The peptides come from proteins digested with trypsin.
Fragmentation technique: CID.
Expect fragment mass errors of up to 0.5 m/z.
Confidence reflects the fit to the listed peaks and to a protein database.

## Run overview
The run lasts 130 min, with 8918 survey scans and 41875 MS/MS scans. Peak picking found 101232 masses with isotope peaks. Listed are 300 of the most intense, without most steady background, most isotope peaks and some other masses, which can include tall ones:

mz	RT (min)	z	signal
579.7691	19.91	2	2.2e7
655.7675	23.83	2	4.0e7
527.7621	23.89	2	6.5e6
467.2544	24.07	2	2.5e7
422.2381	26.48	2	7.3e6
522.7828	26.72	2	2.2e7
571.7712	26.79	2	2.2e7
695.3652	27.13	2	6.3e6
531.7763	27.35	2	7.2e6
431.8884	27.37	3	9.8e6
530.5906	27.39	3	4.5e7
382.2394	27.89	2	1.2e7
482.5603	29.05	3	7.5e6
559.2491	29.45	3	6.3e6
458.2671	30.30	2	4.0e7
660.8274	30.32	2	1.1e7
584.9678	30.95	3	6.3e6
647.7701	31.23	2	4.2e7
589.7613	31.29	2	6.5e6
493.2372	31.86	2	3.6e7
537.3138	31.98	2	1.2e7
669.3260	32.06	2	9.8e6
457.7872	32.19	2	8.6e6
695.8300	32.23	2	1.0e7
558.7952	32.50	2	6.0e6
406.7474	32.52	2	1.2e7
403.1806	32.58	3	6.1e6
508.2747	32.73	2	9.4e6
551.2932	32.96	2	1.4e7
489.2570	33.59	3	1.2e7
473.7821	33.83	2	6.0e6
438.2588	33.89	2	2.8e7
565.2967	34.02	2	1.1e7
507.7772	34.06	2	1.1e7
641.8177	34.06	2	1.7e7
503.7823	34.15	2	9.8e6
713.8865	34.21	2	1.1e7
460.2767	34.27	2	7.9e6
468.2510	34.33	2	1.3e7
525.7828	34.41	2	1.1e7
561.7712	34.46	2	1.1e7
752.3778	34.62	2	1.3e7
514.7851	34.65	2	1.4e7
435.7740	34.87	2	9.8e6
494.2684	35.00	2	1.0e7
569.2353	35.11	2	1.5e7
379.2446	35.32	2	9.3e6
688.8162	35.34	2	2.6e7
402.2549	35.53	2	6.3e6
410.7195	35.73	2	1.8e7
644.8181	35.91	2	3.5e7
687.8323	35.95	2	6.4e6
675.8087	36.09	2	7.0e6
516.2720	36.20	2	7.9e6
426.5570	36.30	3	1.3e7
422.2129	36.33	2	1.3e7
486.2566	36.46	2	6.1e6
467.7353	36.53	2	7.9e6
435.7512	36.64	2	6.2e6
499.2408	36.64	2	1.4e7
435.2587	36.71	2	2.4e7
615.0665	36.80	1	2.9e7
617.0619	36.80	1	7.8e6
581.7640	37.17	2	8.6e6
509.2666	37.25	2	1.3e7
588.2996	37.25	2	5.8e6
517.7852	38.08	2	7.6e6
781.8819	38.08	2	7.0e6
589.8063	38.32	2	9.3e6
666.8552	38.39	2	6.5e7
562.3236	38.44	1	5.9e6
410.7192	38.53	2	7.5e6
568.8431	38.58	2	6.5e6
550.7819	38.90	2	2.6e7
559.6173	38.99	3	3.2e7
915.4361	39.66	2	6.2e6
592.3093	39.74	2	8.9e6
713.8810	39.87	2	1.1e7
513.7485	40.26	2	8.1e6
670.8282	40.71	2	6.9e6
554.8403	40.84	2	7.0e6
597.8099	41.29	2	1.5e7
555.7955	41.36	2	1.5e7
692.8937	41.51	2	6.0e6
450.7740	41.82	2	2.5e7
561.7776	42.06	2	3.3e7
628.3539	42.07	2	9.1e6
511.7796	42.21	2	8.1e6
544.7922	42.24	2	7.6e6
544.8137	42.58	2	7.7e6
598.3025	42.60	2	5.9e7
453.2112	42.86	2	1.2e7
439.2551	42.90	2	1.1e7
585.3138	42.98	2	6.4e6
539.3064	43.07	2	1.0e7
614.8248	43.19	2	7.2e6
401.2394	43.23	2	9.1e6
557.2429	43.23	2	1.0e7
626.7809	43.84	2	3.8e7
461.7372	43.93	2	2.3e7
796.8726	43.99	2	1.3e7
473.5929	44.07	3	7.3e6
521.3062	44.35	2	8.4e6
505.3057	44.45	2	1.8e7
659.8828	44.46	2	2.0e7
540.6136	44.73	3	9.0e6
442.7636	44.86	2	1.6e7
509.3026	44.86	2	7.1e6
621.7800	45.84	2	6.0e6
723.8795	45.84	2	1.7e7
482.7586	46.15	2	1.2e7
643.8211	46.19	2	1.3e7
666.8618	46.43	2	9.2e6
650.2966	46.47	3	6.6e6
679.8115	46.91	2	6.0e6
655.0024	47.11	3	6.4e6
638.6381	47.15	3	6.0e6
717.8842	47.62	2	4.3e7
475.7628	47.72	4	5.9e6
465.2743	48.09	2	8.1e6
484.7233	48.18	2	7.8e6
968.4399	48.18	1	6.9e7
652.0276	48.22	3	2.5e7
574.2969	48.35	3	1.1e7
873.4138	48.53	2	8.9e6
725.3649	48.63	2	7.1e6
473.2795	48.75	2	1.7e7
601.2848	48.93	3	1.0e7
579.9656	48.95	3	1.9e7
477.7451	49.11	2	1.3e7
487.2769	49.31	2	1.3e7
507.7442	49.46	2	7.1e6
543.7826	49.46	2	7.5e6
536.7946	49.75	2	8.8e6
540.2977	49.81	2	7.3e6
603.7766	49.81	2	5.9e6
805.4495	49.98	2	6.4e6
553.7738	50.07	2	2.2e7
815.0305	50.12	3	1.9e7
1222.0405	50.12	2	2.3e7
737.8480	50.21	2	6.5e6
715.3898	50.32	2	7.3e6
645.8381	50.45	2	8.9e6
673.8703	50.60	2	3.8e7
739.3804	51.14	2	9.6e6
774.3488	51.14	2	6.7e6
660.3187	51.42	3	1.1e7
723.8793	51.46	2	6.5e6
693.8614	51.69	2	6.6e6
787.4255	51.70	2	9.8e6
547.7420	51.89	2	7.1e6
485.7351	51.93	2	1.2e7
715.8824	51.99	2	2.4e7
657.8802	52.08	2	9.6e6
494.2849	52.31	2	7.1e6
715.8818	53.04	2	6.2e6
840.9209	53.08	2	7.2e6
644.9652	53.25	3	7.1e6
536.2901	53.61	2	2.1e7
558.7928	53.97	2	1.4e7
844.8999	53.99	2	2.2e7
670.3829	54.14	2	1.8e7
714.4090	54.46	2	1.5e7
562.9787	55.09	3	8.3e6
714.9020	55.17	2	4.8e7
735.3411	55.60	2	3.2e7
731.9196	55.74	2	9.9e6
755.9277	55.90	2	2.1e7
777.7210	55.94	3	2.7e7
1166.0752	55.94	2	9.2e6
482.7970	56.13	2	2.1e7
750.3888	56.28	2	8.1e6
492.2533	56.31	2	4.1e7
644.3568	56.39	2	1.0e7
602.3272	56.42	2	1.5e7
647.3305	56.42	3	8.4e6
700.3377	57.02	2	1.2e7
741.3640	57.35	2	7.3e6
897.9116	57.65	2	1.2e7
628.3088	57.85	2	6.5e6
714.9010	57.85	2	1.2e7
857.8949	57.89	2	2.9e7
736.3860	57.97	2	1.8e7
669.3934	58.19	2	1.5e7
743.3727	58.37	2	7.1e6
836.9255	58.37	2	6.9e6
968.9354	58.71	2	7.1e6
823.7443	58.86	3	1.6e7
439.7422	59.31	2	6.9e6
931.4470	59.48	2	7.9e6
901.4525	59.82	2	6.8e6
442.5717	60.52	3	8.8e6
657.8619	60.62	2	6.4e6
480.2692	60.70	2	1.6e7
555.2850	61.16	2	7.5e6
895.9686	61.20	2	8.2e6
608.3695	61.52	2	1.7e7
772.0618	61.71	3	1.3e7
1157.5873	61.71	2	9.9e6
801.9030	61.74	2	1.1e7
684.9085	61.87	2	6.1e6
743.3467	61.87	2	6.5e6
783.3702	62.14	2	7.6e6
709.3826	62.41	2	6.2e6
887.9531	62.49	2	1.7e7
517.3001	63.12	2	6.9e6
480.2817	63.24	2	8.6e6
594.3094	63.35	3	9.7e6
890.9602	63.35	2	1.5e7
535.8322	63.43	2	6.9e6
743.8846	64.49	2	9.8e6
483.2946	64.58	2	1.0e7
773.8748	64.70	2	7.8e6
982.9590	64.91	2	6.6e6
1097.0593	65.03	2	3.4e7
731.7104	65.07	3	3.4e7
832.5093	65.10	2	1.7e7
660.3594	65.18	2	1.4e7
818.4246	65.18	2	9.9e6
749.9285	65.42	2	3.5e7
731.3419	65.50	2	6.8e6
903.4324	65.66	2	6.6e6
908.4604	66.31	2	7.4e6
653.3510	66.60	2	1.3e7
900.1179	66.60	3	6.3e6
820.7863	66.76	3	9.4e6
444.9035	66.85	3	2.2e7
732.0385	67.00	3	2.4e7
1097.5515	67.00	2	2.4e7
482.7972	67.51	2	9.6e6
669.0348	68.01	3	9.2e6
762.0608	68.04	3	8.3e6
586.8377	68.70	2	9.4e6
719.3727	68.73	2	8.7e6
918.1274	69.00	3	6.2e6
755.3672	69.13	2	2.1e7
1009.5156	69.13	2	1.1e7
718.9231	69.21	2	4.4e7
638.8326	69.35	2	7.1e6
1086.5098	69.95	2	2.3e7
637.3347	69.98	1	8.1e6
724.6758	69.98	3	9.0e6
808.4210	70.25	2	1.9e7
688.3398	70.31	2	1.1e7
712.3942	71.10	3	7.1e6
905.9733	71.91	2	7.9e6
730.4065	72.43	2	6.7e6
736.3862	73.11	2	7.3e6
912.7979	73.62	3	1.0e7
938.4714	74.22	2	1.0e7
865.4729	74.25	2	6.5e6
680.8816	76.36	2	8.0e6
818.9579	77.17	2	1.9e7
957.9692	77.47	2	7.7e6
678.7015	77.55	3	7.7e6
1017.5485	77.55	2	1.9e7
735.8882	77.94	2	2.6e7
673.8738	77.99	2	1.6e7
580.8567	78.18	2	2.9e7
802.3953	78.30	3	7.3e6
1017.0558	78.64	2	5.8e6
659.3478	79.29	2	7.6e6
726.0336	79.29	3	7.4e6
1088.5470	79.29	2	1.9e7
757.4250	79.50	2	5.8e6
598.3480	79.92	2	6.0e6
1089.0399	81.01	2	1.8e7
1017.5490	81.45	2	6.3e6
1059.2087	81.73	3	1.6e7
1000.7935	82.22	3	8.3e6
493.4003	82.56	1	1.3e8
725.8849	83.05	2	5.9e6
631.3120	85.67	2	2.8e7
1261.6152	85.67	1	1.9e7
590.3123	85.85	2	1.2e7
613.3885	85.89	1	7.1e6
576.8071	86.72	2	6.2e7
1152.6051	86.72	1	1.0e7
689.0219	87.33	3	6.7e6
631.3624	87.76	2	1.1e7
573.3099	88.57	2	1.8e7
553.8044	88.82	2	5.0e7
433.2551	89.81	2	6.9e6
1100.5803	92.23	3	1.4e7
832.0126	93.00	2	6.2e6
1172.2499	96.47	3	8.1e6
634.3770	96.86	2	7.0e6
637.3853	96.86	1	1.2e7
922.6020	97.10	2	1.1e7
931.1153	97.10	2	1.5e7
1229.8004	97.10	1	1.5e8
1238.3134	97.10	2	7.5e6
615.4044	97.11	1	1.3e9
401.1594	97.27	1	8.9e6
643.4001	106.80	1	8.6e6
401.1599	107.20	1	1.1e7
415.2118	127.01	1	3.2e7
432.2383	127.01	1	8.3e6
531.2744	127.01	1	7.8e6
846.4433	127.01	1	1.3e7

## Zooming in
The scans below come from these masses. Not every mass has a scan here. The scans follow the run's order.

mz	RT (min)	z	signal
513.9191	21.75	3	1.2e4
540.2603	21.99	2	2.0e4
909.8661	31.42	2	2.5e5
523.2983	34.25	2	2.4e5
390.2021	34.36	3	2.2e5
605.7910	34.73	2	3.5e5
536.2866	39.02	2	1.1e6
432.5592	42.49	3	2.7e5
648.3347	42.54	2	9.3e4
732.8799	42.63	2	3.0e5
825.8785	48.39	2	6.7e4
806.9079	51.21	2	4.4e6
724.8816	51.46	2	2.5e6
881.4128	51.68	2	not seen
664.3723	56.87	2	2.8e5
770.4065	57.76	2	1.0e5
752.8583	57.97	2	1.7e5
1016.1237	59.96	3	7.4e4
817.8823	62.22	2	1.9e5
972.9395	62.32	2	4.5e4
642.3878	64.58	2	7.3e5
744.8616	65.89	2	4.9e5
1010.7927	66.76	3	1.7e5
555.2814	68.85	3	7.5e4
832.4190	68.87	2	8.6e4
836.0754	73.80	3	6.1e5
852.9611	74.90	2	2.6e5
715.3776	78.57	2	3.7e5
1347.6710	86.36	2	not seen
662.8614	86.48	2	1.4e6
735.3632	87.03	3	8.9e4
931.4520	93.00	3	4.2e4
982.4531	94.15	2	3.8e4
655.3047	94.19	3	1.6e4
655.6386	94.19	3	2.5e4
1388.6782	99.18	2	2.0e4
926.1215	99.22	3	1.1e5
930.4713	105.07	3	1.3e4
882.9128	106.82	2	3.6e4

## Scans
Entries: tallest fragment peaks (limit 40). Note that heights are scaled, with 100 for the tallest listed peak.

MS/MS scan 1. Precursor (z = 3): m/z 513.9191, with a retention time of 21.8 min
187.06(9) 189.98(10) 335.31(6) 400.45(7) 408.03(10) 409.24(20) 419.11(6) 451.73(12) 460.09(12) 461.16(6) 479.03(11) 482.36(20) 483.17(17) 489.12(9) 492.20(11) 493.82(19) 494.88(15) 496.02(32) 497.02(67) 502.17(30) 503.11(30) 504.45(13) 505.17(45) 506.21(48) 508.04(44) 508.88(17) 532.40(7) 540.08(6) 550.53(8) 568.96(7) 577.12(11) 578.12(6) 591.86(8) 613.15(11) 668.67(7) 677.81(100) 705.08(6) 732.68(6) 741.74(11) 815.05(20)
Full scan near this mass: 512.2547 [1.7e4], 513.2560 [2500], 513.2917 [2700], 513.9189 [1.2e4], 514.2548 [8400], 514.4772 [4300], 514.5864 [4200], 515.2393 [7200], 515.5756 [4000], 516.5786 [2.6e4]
First choice: NKDPPPSVQDATDR (strong)
Fragment annotation: 409.24: b8-H2O++, 482.36: b9++, 508.04: parent-H2O+++, 540.08: b10++, 577.12: y5, 578.12: y5 iso1, 591.86: y11++

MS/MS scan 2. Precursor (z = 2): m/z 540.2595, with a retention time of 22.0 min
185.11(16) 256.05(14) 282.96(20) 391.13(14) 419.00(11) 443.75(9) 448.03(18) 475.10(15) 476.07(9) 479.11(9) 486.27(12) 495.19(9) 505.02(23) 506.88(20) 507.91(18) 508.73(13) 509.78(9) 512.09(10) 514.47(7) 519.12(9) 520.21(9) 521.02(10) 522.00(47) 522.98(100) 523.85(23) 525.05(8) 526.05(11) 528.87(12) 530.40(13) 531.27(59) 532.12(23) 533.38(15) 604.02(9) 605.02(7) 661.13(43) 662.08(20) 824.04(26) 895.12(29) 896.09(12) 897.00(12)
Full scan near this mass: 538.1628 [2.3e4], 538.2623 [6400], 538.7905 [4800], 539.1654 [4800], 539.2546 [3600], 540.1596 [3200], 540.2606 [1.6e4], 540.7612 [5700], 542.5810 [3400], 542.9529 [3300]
First choice: IAAYGEGNER (very strong)
Fragment annotation: 185.11: b2, 256.05: b3, 391.13: a4, 419.00: b4, 448.03: y8++ or a5, 475.10: y4, 531.27: parent-H2O++, 604.02: y5, 661.13: y6, 824.04: y7, 895.12: y8, 896.09: y8 iso1

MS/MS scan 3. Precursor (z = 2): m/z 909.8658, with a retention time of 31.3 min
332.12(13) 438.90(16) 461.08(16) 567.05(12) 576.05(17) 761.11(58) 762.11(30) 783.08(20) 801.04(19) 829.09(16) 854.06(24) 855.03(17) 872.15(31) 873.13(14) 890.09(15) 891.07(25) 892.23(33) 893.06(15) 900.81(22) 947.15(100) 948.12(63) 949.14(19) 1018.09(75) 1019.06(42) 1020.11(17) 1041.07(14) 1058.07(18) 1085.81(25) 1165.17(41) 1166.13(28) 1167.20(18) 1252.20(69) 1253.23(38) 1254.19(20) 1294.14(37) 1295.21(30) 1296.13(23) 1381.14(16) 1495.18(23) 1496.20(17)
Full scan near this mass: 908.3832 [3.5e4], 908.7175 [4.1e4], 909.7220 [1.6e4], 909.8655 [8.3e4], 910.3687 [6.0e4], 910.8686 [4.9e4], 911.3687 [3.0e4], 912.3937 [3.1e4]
First choice: YC(cam)DGASFAGEGQDEANK (very strong)
Fragment annotation: 332.12: y3, 438.90: b3, 461.08: y4, 567.05: b5, 576.05: y5, 761.11: y7, 762.11: y7 iso1, 783.08: b7-H2O, 801.04: b7, 854.06: b8-H2O, 855.03: b8-H2O iso1, 872.15: b8, 873.13: b8 iso1, 890.09: y8, 900.81: parent-H2O++, 947.15: y9, 948.12: y9 iso1, 1018.09: y10, 1019.06: y10 iso1, 1058.07: b10, 1165.17: y11, 1166.13: y11 iso1, 1252.20: y12, 1253.23: y12 iso1, 1495.18: y15, 1496.20: y15 iso1

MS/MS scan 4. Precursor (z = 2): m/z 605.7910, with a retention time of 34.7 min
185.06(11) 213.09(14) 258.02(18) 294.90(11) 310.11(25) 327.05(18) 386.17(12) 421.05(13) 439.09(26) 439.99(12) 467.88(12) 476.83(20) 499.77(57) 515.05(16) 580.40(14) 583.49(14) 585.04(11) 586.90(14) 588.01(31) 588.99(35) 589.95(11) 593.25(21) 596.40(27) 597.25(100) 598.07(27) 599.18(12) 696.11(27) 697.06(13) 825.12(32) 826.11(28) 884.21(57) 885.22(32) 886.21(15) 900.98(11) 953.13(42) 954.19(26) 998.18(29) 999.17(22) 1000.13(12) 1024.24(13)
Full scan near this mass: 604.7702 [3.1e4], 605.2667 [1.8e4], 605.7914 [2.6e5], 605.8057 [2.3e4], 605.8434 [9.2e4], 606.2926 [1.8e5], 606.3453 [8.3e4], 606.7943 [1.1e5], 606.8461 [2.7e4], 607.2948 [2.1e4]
First choice: WAQESGIEYK (very strong)
Fragment annotation: 258.02: b2, 310.11: y2, 386.17: b3, 421.05: y3-H2O, 439.09: y3, 515.05: b4, 585.04: b5-NH3, 696.11: y6, 697.06: y6 iso1, 825.12: y7, 884.21: b8-NH3, 885.22: b8-NH3 iso1, 953.13: y8, 954.19: y8 iso1, 1024.24: y9

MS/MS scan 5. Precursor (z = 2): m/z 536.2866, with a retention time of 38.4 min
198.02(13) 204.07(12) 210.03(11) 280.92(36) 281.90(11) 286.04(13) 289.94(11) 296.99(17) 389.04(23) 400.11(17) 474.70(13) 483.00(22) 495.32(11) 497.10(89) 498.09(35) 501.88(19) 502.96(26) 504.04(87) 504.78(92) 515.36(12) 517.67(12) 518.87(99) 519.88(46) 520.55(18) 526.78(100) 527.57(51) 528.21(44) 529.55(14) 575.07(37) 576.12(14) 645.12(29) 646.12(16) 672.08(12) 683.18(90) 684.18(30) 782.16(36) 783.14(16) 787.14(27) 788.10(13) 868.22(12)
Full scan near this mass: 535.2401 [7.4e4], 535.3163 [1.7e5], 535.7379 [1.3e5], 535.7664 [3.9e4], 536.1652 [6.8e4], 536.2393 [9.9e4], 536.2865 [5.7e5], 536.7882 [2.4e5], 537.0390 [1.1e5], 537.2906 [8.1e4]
First choice: no confident match

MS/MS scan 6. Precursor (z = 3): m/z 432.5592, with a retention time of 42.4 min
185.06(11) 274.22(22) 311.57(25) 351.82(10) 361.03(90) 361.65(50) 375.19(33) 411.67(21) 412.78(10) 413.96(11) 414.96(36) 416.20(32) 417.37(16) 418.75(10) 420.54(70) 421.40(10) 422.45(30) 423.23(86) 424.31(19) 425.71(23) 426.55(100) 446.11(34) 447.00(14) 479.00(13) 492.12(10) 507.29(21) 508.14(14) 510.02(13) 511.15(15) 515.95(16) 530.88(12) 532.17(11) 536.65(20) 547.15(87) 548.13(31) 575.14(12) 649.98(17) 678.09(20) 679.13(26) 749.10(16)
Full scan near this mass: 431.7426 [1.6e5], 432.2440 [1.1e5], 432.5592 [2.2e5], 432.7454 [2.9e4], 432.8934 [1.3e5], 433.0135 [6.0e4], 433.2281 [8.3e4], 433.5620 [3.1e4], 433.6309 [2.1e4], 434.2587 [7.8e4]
First choice: FDHSYVTSVLK (strong)
Fragment annotation: 274.22: y5++, 375.19: b6++, 425.71: b7++, 426.55: parent-H2O+++, 446.11: y4, 547.15: y5, 548.13: y5 iso1, 575.14: b10++ or y10++, 649.98: b5, 749.10: b6

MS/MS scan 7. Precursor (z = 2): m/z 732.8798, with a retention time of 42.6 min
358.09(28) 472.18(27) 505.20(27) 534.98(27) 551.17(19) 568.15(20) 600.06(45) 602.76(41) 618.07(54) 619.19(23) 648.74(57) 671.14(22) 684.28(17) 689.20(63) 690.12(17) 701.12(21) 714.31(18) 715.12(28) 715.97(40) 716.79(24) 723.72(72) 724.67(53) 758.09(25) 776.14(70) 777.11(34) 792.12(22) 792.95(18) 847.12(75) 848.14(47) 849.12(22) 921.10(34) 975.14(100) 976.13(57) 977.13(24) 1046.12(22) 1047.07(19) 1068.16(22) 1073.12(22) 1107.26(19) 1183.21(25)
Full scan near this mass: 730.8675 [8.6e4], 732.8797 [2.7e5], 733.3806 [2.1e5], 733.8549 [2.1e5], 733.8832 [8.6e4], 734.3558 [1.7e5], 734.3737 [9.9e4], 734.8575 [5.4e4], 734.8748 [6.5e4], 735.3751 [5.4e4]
First choice: FIGTAGAASALM(ox)NPK (very strong)
Fragment annotation: 358.09: y3, 472.18: b5-H2O, 505.20: y4, 600.06: y5-H2O or b7-H2O, 602.76: y13++, 618.07: y5 or b7, 671.14: b8-H2O or y6-H2O, 689.20: y6 or b8, 723.72: parent-H2O++, 758.09: b9-H2O or y7-H2O, 776.14: y7, 777.11: y7 iso1, 847.12: y8, 848.14: y8 iso1, 975.14: y10, 976.13: y10 iso1, 1046.12: y11, 1107.26: b12

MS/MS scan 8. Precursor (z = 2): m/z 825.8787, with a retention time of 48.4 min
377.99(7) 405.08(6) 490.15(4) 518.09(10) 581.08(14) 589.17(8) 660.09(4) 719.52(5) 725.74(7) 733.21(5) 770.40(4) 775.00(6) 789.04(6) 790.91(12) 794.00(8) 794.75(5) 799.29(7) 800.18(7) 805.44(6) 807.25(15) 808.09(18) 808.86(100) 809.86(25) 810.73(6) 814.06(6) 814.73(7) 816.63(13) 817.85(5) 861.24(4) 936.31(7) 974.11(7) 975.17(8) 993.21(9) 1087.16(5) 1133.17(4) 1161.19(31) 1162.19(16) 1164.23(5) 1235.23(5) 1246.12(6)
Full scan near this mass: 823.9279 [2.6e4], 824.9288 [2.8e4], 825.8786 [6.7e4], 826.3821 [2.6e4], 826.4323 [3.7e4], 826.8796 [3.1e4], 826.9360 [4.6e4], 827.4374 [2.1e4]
First choice: DSVDM(ox)LNEAAALEEK (strong)
Fragment annotation: 405.08: y3, 518.09: y4, 589.17: y5, 816.63: parent-H2O++, 1133.17: b11

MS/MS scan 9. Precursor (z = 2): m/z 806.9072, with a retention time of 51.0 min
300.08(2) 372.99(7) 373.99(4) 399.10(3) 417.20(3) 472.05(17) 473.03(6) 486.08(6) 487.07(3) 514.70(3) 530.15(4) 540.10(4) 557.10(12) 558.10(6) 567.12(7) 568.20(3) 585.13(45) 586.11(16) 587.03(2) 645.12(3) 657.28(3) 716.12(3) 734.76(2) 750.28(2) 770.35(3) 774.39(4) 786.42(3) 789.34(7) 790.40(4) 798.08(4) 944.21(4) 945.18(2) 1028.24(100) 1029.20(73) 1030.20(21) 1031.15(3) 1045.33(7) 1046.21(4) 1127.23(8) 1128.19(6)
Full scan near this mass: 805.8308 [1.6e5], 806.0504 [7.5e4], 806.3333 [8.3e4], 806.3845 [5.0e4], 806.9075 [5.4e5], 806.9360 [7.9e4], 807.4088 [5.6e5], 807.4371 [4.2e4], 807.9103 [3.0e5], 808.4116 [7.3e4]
First choice: IGEWVPTNADINAGR (very strong)
Fragment annotation: 300.08: b3, 399.10: y4-H2O, 417.20: y4, 486.08: b4, 514.70: y10++, 530.15: y5, 557.10: a5, 567.12: b5-H2O, 568.20: b5-H2O iso1, 585.13: b5, 586.11: b5 iso1, 645.12: y6, 657.28: y12++, 750.28: y14++, 1028.24: y10, 1029.20: y10 iso1

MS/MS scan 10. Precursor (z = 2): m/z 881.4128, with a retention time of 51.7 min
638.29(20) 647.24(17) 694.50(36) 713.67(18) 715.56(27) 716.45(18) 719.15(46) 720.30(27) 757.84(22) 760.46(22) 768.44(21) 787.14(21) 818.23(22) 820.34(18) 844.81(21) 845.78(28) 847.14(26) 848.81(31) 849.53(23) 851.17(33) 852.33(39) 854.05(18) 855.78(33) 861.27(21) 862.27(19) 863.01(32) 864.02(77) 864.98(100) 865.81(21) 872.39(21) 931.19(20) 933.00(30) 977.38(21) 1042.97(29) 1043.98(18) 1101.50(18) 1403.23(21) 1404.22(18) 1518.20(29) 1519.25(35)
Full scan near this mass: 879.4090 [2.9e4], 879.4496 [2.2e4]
First choice: AEEEEGGELVFGGVDPK (strong)
Fragment annotation: 719.15: y7, 720.30: y7 iso1, 818.23: y8, 845.78: y16++, 872.39: parent-H2O++, 931.19: y9, 1042.97: b10, 1043.98: b10 iso1, 1403.23: b14, 1404.22: b14 iso1, 1518.20: b15

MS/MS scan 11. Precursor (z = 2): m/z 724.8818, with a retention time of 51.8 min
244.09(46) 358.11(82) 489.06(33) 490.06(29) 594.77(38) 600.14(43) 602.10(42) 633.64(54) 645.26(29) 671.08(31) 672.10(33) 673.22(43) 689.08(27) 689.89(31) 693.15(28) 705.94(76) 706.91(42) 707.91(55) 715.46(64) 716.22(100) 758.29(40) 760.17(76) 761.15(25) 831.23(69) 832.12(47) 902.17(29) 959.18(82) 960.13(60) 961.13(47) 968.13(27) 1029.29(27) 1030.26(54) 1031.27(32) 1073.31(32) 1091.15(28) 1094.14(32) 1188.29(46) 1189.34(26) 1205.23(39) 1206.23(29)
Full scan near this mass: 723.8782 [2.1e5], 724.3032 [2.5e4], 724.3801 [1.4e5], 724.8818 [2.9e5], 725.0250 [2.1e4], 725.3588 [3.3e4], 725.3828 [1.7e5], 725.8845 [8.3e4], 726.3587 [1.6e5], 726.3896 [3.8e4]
Compared with scan 7, the neutral mass is about 16.00 Da lighter. Shared peaks include scan 7's y3. Shifted by that mass: scan 7's b12 to 1091.15, y4 to 489.06, y7 to 760.17, y8 to 831.23, y10 to 959.18.
First choice: FIGTAGAASALMNPK (very strong)
Fragment annotation: 244.09: y2, 358.11: y3, 489.06: y4, 594.77: y13++, 600.14: b7-H2O, 602.10: y5, 673.22: y6, 689.08: b8, 715.46: parent-H2O++, 760.17: y7, 761.15: y7 iso1, 831.23: y8, 832.12: y8 iso1, 902.17: y9, 959.18: y10, 960.13: y10 iso1, 1030.26: y11, 1031.27: y11 iso1, 1073.31: b12-H2O, 1091.15: b12, 1188.29: y13, 1189.34: y13 iso1, 1205.23: b13, 1206.23: b13 iso1

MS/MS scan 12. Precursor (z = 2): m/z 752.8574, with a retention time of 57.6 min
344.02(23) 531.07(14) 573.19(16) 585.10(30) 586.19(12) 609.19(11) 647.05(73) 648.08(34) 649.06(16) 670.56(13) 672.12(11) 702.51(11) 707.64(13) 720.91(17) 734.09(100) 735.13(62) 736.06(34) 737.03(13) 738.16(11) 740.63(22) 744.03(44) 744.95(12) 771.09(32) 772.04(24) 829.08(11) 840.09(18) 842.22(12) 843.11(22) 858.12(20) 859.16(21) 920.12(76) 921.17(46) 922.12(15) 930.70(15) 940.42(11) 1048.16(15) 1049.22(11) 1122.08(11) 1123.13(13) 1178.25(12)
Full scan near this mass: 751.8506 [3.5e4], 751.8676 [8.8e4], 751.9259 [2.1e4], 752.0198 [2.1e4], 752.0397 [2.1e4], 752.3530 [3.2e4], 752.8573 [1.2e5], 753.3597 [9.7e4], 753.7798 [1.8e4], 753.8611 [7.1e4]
First choice: IDDLQWSPDM(ox)LR (strong)
Fragment annotation: 344.02: b3, 585.10: b5, 586.19: b5 iso1, 647.05: y5, 648.08: y5 iso1, 734.09: y6, 735.13: y6 iso1, 744.03: parent-H2O++, 771.09: b6, 840.09: b7-H2O, 858.12: b7, 920.12: y7, 921.17: y7 iso1, 1048.16: y8, 1049.22: y8 iso1

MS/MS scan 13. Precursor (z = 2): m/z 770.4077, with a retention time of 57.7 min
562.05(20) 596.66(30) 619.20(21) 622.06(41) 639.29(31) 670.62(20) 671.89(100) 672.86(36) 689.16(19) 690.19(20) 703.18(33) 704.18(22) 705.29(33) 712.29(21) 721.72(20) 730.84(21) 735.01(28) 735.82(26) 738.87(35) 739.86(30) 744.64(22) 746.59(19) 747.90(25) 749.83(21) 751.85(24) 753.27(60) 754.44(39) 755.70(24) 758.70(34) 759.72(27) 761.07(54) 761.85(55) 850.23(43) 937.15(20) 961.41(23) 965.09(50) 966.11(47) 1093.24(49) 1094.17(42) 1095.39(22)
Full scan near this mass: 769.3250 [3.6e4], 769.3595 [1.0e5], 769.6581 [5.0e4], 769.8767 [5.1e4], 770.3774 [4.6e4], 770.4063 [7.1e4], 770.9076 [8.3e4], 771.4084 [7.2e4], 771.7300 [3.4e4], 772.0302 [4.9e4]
First choice: IGYIDQFGTEAVVK (strong)
Fragment annotation: 562.05: b5, 690.19: b6, 703.18: y7, 761.07: parent-H2O++, 850.23: y8, 961.41: y9-NH3, 1093.24: y10, 1094.17: y10 iso1

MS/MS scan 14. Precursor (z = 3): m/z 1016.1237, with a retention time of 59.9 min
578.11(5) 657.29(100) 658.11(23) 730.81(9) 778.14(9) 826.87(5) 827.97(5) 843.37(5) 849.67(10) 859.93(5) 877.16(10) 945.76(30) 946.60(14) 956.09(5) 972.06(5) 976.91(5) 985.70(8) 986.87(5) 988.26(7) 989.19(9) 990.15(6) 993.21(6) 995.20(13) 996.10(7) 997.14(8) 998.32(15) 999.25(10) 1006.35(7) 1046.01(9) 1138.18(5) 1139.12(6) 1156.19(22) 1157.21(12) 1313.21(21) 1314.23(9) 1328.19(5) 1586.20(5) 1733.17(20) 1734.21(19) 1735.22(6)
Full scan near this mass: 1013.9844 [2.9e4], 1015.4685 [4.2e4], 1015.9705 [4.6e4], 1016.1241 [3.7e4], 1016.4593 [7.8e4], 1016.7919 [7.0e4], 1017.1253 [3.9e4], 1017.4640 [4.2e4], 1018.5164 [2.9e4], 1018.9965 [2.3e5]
First choice: LGLGIDEEETVGDEEM(ox)PPLEEGQAEESK (strong)
Fragment annotation: 657.29: y12++, 730.81: y13++, 859.93: y15++, 877.16: y8, 945.76: y17++, 956.09: b9, 988.26: y9-H2O, 989.19: y9-NH3, 990.15: y9-NH3 iso1, 995.20: y18++, 1006.35: y9, 1046.01: y19++, 1156.19: b11, 1157.21: b11 iso1, 1313.21: y12, 1314.23: y12 iso1, 1328.19: b13

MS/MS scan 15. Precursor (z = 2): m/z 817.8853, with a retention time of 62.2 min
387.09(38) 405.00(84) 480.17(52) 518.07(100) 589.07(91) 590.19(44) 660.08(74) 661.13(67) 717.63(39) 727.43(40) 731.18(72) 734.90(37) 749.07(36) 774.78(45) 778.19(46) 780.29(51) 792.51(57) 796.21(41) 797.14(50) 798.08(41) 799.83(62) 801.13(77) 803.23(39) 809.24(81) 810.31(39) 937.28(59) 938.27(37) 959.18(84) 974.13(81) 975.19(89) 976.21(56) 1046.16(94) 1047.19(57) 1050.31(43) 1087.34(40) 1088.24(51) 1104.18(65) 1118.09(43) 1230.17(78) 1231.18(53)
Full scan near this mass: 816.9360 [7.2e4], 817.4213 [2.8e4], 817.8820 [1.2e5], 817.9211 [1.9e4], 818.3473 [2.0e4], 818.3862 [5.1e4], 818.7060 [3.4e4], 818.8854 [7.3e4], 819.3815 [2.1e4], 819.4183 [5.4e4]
Relative to scan 8, the neutral mass is about 15.99 Da lighter. The peaks in common include scan 8's y3, y4 and y5.
First choice: DSVDMLNEAAALEEK (very strong)
Fragment annotation: 405.00: y3, 518.07: y4, 589.07: y5, 590.19: y5 iso1, 660.08: y6, 731.18: y7, 974.13: y9, 975.19: b9, 976.21: b9 iso1, 1046.16: b10, 1047.19: b10 iso1, 1087.34: y10

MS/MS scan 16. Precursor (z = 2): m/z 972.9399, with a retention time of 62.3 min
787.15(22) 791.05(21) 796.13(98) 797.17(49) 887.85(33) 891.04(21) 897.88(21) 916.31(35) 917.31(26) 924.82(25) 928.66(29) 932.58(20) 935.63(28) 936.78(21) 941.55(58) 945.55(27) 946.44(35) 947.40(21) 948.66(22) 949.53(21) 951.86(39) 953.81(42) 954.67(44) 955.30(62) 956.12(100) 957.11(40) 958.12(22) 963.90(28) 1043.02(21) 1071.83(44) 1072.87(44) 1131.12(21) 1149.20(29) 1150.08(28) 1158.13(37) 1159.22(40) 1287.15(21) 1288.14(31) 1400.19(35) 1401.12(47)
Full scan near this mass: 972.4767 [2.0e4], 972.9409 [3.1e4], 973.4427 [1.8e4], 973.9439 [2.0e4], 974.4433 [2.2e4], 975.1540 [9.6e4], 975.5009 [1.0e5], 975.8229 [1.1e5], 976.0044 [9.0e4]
First choice: ASSWILEDSC(cam)PEYM(ox)LK (very weak) / ASSWIIEDSC(cam)PEYM(ox)LK (very weak) / ASTWIVEDSC(cam)PEYM(ox)LK (very weak)
Fragment annotation, assuming the first: 787.15: b7, 796.13: y6, 797.17: y6 iso1, 956.12: y7, 957.11: y7 iso1, 963.90: parent-H2O++, 1043.02: y8, 1131.12: b10-H2O, 1149.20: b10, 1158.13: y9, 1287.15: y10, 1400.19: y11

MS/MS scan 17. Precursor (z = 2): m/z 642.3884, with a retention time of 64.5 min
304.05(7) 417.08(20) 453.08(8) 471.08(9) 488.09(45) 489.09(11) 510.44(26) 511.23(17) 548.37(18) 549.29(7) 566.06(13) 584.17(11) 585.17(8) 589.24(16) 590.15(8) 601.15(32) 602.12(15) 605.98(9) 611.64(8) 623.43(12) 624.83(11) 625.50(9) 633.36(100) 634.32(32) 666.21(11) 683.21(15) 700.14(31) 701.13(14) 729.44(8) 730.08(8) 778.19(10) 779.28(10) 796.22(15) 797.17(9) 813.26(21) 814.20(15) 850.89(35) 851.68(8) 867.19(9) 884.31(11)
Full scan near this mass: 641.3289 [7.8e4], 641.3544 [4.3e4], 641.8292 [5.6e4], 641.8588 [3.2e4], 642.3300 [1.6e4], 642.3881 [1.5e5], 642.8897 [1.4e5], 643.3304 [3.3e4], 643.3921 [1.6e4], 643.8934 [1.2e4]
First choice: LGTQALVLALER (very strong)
Fragment annotation: 304.05: y2, 417.08: y3, 453.08: b5-H2O, 471.08: b5, 488.09: y4, 489.09: y4 iso1, 566.06: b6-H2O, 584.17: b6, 601.15: y5, 602.12: y5 iso1, 633.36: parent-H2O++, 666.21: b7-NH3, 683.21: b7, 700.14: y6, 701.13: y6 iso1, 778.19: b8-H2O, 779.28: b8-NH3, 796.22: b8, 797.17: b8 iso1, 813.26: y7, 884.31: y8

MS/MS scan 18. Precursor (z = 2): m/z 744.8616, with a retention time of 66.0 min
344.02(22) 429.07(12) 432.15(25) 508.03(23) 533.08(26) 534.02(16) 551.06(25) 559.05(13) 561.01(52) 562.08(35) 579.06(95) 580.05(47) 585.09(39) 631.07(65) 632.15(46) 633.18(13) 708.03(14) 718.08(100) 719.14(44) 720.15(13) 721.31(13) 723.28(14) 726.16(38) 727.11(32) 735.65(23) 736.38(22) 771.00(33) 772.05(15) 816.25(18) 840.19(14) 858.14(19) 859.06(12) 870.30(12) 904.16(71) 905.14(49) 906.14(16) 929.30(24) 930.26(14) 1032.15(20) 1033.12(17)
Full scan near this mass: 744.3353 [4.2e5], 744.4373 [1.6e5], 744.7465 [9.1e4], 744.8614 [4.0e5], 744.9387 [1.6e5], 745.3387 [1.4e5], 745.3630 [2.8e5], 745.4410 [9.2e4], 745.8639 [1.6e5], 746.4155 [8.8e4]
Against scan 12, the neutral mass is about 15.99 Da lighter. Shared peaks include scan 12's b3, b5, b6 and b7. Moved by the same mass: scan 12's y5 to 631.07, y6 to 718.08, y7 to 904.16, y8 to 1032.15.
First choice: IDDLQWSPDMLR (very strong)
Fragment annotation: 344.02: b3, 429.07: a4, 534.02: y4, 585.09: b5, 631.07: y5, 718.08: y6, 719.14: y6 iso1, 735.65: parent-H2O++, 771.00: b6, 772.05: b6 iso1, 840.19: b7-H2O, 858.14: b7, 859.06: b7 iso1, 904.16: y7, 905.14: y7 iso1, 1032.15: y8, 1033.12: y8 iso1

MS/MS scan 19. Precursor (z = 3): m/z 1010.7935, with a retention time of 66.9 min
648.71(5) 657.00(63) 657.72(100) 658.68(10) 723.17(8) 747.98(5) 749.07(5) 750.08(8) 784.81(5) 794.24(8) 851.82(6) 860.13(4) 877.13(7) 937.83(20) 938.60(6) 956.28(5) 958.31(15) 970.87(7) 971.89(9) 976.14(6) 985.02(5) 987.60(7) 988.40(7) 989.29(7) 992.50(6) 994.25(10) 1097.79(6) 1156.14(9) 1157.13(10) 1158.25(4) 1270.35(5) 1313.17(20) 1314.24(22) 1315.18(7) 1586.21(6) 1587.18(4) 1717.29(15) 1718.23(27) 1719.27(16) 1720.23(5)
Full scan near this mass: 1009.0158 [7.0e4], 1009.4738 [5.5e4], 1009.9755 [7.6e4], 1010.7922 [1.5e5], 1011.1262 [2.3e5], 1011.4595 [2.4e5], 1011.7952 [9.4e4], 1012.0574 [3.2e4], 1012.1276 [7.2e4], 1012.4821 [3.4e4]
Against scan 14, this peptide measures about 15.99 Da lighter. The peaks in common include that scan's b11, y8, y12 and y12++. Moved by the same mass, divided by the ion's charge: scan 14's y15++ to 851.82, y17++ to 937.83.
First choice: LGLGIDEEETVGDEEMPPLEEGQAEESK (strong)
Fragment annotation: 657.72: y12++, 747.98: y7, 851.82: y15++, 860.13: y8-NH3, 877.13: y8, 937.83: y17++, 1156.14: b11, 1313.17: y12, 1586.21: b15, 1587.18: b15 iso1, 1717.29: b16

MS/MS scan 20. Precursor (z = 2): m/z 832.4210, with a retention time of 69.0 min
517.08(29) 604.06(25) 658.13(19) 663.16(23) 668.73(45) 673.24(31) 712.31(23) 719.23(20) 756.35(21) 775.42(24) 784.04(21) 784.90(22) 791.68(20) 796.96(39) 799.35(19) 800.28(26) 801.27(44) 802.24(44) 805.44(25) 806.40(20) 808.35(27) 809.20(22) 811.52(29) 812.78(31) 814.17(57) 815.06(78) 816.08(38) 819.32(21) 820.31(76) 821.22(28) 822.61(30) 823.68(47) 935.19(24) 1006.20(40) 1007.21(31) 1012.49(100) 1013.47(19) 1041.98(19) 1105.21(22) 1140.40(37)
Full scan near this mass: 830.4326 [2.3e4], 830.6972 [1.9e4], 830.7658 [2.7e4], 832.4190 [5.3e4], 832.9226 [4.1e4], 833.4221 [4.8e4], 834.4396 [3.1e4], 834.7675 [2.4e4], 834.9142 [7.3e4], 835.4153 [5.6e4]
First choice: NTETLVADFGEAAIGR (strong)
Fragment annotation: 658.13: b6, 673.24: y7, 712.31: b7-NH3, 775.42: y15++, 820.31: y8, 821.22: y8 iso1, 823.68: parent-H2O++, 935.19: y9, 1006.20: y10, 1007.21: y10 iso1, 1105.21: y11

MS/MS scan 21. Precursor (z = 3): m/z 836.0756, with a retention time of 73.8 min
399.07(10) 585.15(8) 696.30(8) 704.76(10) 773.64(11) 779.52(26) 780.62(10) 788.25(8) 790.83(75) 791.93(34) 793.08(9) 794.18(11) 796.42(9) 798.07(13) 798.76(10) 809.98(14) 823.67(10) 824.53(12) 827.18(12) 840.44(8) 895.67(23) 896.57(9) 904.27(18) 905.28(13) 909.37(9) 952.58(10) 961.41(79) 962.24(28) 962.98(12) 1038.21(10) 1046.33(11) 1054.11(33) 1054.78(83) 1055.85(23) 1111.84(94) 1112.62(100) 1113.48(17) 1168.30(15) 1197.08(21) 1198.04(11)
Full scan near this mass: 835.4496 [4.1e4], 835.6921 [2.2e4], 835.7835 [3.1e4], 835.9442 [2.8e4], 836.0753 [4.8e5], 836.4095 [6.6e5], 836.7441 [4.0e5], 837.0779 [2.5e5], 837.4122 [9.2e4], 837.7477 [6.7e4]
First choice: LGIDWNQVGDQLEDEGVESFKK (very strong)
Fragment annotation: 399.07: b4, 585.15: b5, 704.76: y12++, 779.52: y20+++, 790.83: y14++, 798.76: y21+++, 840.44: y15++, 895.67: y16-H2O++, 904.27: y16++, 909.37: b8-NH3, 952.58: y17-H2O++, 961.41: y17++, 1054.78: y18++, 1111.84: y19++, 1197.08: y21++

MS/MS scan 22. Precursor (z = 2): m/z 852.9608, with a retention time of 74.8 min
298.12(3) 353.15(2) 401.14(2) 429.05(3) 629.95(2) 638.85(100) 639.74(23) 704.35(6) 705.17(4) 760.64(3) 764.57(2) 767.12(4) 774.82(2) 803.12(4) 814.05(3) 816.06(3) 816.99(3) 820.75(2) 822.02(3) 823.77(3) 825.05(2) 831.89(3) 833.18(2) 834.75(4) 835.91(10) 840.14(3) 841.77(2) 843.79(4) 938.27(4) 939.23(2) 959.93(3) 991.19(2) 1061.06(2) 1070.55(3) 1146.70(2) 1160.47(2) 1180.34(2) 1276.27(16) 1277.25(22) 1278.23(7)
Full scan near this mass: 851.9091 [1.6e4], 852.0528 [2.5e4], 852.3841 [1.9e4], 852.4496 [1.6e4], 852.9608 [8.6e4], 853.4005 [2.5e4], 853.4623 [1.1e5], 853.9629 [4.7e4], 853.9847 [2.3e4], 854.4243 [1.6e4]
First choice: LALMPPGSPSGLFYVR (strong)
Fragment annotation: 298.12: b3, 401.14: a4, 429.05: b4, 638.85: y12++, 704.35: y13++, 767.12: b8, 843.79: parent-H2O++, 938.27: y8, 939.23: y8 iso1, 1276.27: y12

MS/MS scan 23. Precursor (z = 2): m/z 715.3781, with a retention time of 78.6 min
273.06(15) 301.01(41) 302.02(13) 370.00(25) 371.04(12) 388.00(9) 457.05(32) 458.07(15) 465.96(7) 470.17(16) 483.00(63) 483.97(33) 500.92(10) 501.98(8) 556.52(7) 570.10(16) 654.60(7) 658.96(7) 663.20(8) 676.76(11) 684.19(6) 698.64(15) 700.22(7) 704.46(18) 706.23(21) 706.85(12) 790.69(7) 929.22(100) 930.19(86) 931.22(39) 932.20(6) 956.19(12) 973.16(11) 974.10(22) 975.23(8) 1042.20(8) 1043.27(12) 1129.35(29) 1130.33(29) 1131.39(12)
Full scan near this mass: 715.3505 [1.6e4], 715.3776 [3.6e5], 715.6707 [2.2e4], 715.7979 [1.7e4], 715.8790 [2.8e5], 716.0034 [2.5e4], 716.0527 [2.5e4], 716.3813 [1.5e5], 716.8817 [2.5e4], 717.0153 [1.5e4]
First choice: NWSLPDFLPNVK (moderate)
Fragment annotation: 273.06: a2, 301.01: b2, 370.00: b3-H2O, 388.00: b3, 457.05: y4, 483.00: b4-H2O, 500.92: b4, 570.10: y5, 700.22: y6-NH3, 706.23: parent-H2O++, 929.22: y8, 956.19: b8-NH3, 973.16: b8, 1042.20: y9, 1129.35: y10

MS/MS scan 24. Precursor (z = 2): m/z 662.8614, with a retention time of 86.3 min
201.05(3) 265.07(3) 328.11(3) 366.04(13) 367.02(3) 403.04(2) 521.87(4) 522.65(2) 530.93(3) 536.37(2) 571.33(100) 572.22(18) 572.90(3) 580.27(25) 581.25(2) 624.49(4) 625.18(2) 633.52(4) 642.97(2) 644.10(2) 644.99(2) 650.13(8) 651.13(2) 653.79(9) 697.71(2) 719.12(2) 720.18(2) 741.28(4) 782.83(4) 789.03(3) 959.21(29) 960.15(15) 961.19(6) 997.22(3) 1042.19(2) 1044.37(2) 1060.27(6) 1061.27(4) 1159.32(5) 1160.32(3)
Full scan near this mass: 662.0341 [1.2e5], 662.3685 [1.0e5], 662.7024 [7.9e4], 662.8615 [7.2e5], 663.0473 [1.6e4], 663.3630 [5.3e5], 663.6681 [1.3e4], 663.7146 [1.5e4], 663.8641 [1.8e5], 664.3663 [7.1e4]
First choice: TLLFGEQAVTVF (moderate)
Fragment annotation: 265.07: y2, 328.11: b3, 366.04: y3, 367.02: y3 iso1, 644.10: b6-NH3, 653.79: parent-H2O++, 789.03: b7, 959.21: b9, 960.15: b9 iso1, 997.22: y9, 1042.19: b10-H2O, 1060.27: b10, 1061.27: b10 iso1, 1159.32: b11, 1160.32: b11 iso1

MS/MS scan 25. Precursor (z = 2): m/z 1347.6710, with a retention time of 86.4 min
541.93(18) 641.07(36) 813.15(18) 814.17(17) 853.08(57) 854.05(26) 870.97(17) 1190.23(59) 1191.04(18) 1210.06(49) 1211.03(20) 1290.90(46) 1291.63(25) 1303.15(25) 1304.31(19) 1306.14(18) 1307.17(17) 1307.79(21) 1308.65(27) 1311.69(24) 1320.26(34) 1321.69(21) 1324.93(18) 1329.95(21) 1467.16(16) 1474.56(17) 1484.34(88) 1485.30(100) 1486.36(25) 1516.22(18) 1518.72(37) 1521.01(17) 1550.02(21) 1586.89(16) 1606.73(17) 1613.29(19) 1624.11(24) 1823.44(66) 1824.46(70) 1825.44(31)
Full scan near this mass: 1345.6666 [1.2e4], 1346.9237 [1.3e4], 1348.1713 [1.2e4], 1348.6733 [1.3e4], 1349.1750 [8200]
First choice: (ac)-ASDPEVTEPLEPTVQNILDQESLK (strong)
Fragment annotation: 641.07: b6, 1190.23: y21++, 1290.90: y23++, 1307.79: b12

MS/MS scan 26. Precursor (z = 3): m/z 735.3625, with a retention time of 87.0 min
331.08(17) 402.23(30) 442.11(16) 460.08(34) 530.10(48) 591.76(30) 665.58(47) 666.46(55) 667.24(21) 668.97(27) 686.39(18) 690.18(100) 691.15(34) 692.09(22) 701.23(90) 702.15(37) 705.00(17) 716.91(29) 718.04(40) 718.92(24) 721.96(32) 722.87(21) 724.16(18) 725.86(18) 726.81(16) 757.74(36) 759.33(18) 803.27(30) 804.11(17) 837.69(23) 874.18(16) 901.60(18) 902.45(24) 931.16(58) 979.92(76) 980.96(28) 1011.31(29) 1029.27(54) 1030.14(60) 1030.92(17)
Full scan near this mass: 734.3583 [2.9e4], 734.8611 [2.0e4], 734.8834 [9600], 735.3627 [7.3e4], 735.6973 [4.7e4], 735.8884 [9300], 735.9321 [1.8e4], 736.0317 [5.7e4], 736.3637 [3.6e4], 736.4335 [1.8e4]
First choice: AVFYM(ox)IMQC(cam)LGAIC(cam)GAGVVK (weak) / AVFYMIM(ox)QC(cam)LGAIC(cam)GAGVVK (weak) / ALFYM(ox)VMQC(cam)LGAIC(cam)GAGVVK (very weak)
Fragment annotation, assuming the first: 402.23: y4 or y8++, 530.10: y6, 665.58: b11++, 666.46: y13++, 690.18: y7, 691.15: y7 iso1, 701.23: b12++, 757.74: b13++, 803.27: y8, 804.11: y8 iso1, 837.69: b14++, 874.18: y9, 901.60: b16++, 931.16: y10, 979.92: b18++, 1029.27: b19++

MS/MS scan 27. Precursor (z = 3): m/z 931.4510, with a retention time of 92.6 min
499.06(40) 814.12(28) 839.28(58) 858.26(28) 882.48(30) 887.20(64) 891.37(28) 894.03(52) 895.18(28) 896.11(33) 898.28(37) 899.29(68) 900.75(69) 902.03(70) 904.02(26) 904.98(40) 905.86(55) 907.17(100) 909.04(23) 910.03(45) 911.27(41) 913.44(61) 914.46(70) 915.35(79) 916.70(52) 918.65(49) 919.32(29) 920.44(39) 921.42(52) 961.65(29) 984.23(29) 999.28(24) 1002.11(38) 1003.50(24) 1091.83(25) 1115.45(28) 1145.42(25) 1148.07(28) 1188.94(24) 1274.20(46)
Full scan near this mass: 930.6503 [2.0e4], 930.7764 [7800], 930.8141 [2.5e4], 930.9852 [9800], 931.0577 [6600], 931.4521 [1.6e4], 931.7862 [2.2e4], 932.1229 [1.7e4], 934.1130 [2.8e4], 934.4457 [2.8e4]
First choice: TDSIPVDAETMDM(ox)LAALGMSDLPGVVK (very weak) / TDSIPVDAETM(ox)DMLAALGMSDLPGVVK (very weak)
Positional isomers that this scan does not fully resolve.
Fragment annotation, assuming the first: 839.28: b16++, 882.48: y17++, 887.20: b17-H2O++, 896.11: b17++, 1115.45: y11, 1188.94: y23++, 1274.20: b25++

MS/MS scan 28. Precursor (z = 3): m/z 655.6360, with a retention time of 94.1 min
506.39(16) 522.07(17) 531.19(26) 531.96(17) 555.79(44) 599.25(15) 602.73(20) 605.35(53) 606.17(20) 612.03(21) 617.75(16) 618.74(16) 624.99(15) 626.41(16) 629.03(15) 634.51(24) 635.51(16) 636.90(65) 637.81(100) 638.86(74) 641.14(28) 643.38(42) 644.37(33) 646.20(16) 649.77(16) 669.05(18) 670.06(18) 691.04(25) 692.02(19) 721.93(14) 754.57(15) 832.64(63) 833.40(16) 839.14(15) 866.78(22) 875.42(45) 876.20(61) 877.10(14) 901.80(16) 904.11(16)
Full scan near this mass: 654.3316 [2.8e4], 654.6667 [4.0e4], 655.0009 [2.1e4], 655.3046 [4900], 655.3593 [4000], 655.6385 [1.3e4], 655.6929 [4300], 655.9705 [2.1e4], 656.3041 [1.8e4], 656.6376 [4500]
First choice: DVMDMVLVTQYFDTMR picked at isotope +1 (very weak)
Fragment annotation: 522.07: y4, 531.19: y8++, 637.81: y10++, 669.05: y5, 691.04: b6, 721.93: b12++, 875.42: y14++

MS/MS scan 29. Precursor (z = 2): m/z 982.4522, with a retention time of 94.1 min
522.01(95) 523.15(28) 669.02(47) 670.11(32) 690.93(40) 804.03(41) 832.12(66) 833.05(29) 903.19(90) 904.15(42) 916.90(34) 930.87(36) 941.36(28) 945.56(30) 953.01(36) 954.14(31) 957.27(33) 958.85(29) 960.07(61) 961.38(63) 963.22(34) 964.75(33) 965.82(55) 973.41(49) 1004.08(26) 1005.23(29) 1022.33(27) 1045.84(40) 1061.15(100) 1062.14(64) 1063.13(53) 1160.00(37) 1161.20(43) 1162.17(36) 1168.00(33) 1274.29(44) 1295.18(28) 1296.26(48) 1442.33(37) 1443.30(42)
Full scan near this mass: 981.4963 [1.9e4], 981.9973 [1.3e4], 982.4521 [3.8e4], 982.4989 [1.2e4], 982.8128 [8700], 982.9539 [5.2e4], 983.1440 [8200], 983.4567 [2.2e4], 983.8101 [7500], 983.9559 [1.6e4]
First choice: DVMDMVLVTQYFDTMR (strong)
Fragment annotation: 522.01: y4, 523.15: y4 iso1, 669.02: y5, 690.93: b6, 804.03: b7, 832.12: y6, 833.05: y6 iso1, 903.19: b8, 904.15: b8 iso1, 960.07: y7, 973.41: parent-H2O++, 1004.08: b9, 1061.15: y8, 1062.14: y8 iso1, 1295.18: b11, 1442.33: b12

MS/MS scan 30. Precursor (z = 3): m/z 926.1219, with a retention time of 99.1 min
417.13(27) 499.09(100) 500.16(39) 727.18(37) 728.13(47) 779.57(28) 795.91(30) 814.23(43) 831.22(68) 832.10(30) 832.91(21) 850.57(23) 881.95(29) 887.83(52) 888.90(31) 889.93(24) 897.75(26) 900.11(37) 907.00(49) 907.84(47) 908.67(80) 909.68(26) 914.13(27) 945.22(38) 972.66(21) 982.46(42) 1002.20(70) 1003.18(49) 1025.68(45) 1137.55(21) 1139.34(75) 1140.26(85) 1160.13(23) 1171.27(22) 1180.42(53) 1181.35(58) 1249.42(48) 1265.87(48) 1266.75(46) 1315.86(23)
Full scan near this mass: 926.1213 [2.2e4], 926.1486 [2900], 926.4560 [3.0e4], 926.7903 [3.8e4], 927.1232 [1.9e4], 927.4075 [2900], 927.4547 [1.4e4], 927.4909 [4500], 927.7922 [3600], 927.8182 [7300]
First choice: TDSIPVDAETMDMLAALGMSDLPGVVK (strong)
Fragment annotation: 417.13: b4, 499.09: y5, 500.16: y5 iso1, 727.18: y7, 728.13: b7, 795.91: b15++, 814.23: y8, 831.22: b16++, 887.83: b17++, 945.22: y9, 972.66: b19-H2O++, 1002.20: y10, 1003.18: y10 iso1, 1025.68: b20++, 1139.34: b22++, 1171.27: y23-H2O++, 1180.42: y23++, 1265.87: b25++, 1315.86: b26++

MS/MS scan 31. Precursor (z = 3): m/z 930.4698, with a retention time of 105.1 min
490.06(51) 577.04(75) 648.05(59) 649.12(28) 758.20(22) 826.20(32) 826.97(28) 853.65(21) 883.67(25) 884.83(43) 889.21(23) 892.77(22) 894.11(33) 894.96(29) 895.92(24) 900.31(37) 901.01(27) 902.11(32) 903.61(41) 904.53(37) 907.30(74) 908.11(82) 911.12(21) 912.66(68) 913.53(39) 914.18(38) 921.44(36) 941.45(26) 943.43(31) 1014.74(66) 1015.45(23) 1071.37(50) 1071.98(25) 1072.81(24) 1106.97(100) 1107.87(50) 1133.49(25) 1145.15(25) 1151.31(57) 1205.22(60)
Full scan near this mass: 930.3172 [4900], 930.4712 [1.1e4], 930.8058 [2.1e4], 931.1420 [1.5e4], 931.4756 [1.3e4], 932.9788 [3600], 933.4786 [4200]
First choice: NANLQGVELTADDVASAVLFLASDEAR (weak)
Fragment annotation: 490.06: y4, 577.04: y5, 648.05: y6, 649.12: y6 iso1, 826.20: b8, 884.83: b18++, 941.45: b19++, 1014.74: b20++, 1071.37: b21++, 1106.97: b22++

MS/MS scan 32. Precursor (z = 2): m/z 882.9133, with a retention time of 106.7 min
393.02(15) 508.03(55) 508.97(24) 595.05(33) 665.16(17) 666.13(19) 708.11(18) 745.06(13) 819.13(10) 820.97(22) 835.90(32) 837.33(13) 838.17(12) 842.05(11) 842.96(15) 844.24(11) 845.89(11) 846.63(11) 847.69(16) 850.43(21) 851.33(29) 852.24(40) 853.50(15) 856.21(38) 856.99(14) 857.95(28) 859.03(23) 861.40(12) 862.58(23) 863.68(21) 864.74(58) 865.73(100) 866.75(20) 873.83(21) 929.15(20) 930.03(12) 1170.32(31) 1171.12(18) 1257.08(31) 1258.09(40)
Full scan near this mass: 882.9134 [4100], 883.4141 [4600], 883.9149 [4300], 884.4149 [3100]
First choice: (ac)-MEAIEELAQLSDSMR (very strong)
Fragment annotation: 393.02: y3, 508.03: y4, 508.97: y4 iso1, 595.05: y5, 708.11: y6, 745.06: b6, 819.13: y7-NH3, 835.90: y7, 873.83: parent-H2O++, 929.15: b8, 930.03: b8 iso1, 1170.32: b10, 1171.12: b10 iso1

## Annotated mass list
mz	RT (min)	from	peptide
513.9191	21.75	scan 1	NKDPPPSVQDATDR
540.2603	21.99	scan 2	IAAYGEGNER
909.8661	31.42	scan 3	YC(cam)DGASFAGEGQDEANK
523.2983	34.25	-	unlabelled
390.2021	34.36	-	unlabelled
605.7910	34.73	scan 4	WAQESGIEYK
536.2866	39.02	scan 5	unlabelled
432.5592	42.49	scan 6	FDHSYVTSVLK
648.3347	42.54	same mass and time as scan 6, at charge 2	FDHSYVTSVLK
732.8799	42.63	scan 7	FIGTAGAASALM(ox)NPK
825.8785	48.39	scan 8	DSVDM(ox)LNEAAALEEK
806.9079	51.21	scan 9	IGEWVPTNADINAGR
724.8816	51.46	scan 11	FIGTAGAASALMNPK
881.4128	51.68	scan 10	AEEEEGGELVFGGVDPK
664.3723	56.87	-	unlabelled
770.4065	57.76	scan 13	IGYIDQFGTEAVVK
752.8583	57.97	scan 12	IDDLQWSPDM(ox)LR
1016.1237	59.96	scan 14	LGLGIDEEETVGDEEM(ox)PPLEEGQAEESK
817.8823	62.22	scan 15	DSVDMLNEAAALEEK
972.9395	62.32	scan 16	ASSWILEDSC(cam)PEYM(ox)LK (only a guess)
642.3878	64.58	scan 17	LGTQALVLALER
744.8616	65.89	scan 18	IDDLQWSPDMLR
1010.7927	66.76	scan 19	LGLGIDEEETVGDEEMPPLEEGQAEESK
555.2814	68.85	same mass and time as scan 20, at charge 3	NTETLVADFGEAAIGR
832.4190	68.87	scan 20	NTETLVADFGEAAIGR
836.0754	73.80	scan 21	LGIDWNQVGDQLEDEGVESFKK
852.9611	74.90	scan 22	LALMPPGSPSGLFYVR
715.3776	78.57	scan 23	NWSLPDFLPNVK (uncertain)
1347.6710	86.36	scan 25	(ac)-ASDPEVTEPLEPTVQNILDQESLK
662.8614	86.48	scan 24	TLLFGEQAVTVF (uncertain)
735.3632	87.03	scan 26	AVFYM(ox)IMQC(cam)LGAIC(cam)GAGVVK (only a guess)
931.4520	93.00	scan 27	TDSIPVDAETMDM(ox)LAALGMSDLPGVVK (only a guess)
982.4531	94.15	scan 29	DVMDMVLVTQYFDTMR
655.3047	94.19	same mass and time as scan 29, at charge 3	DVMDMVLVTQYFDTMR
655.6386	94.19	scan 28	DVMDMVLVTQYFDTMR picked at isotope +1 (only a guess)
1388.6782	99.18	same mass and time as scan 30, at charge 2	TDSIPVDAETMDMLAALGMSDLPGVVK
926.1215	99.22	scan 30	TDSIPVDAETMDMLAALGMSDLPGVVK
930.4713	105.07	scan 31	NANLQGVELTADDVASAVLFLASDEAR (uncertain)
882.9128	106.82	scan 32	(ac)-MEAIEELAQLSDSMR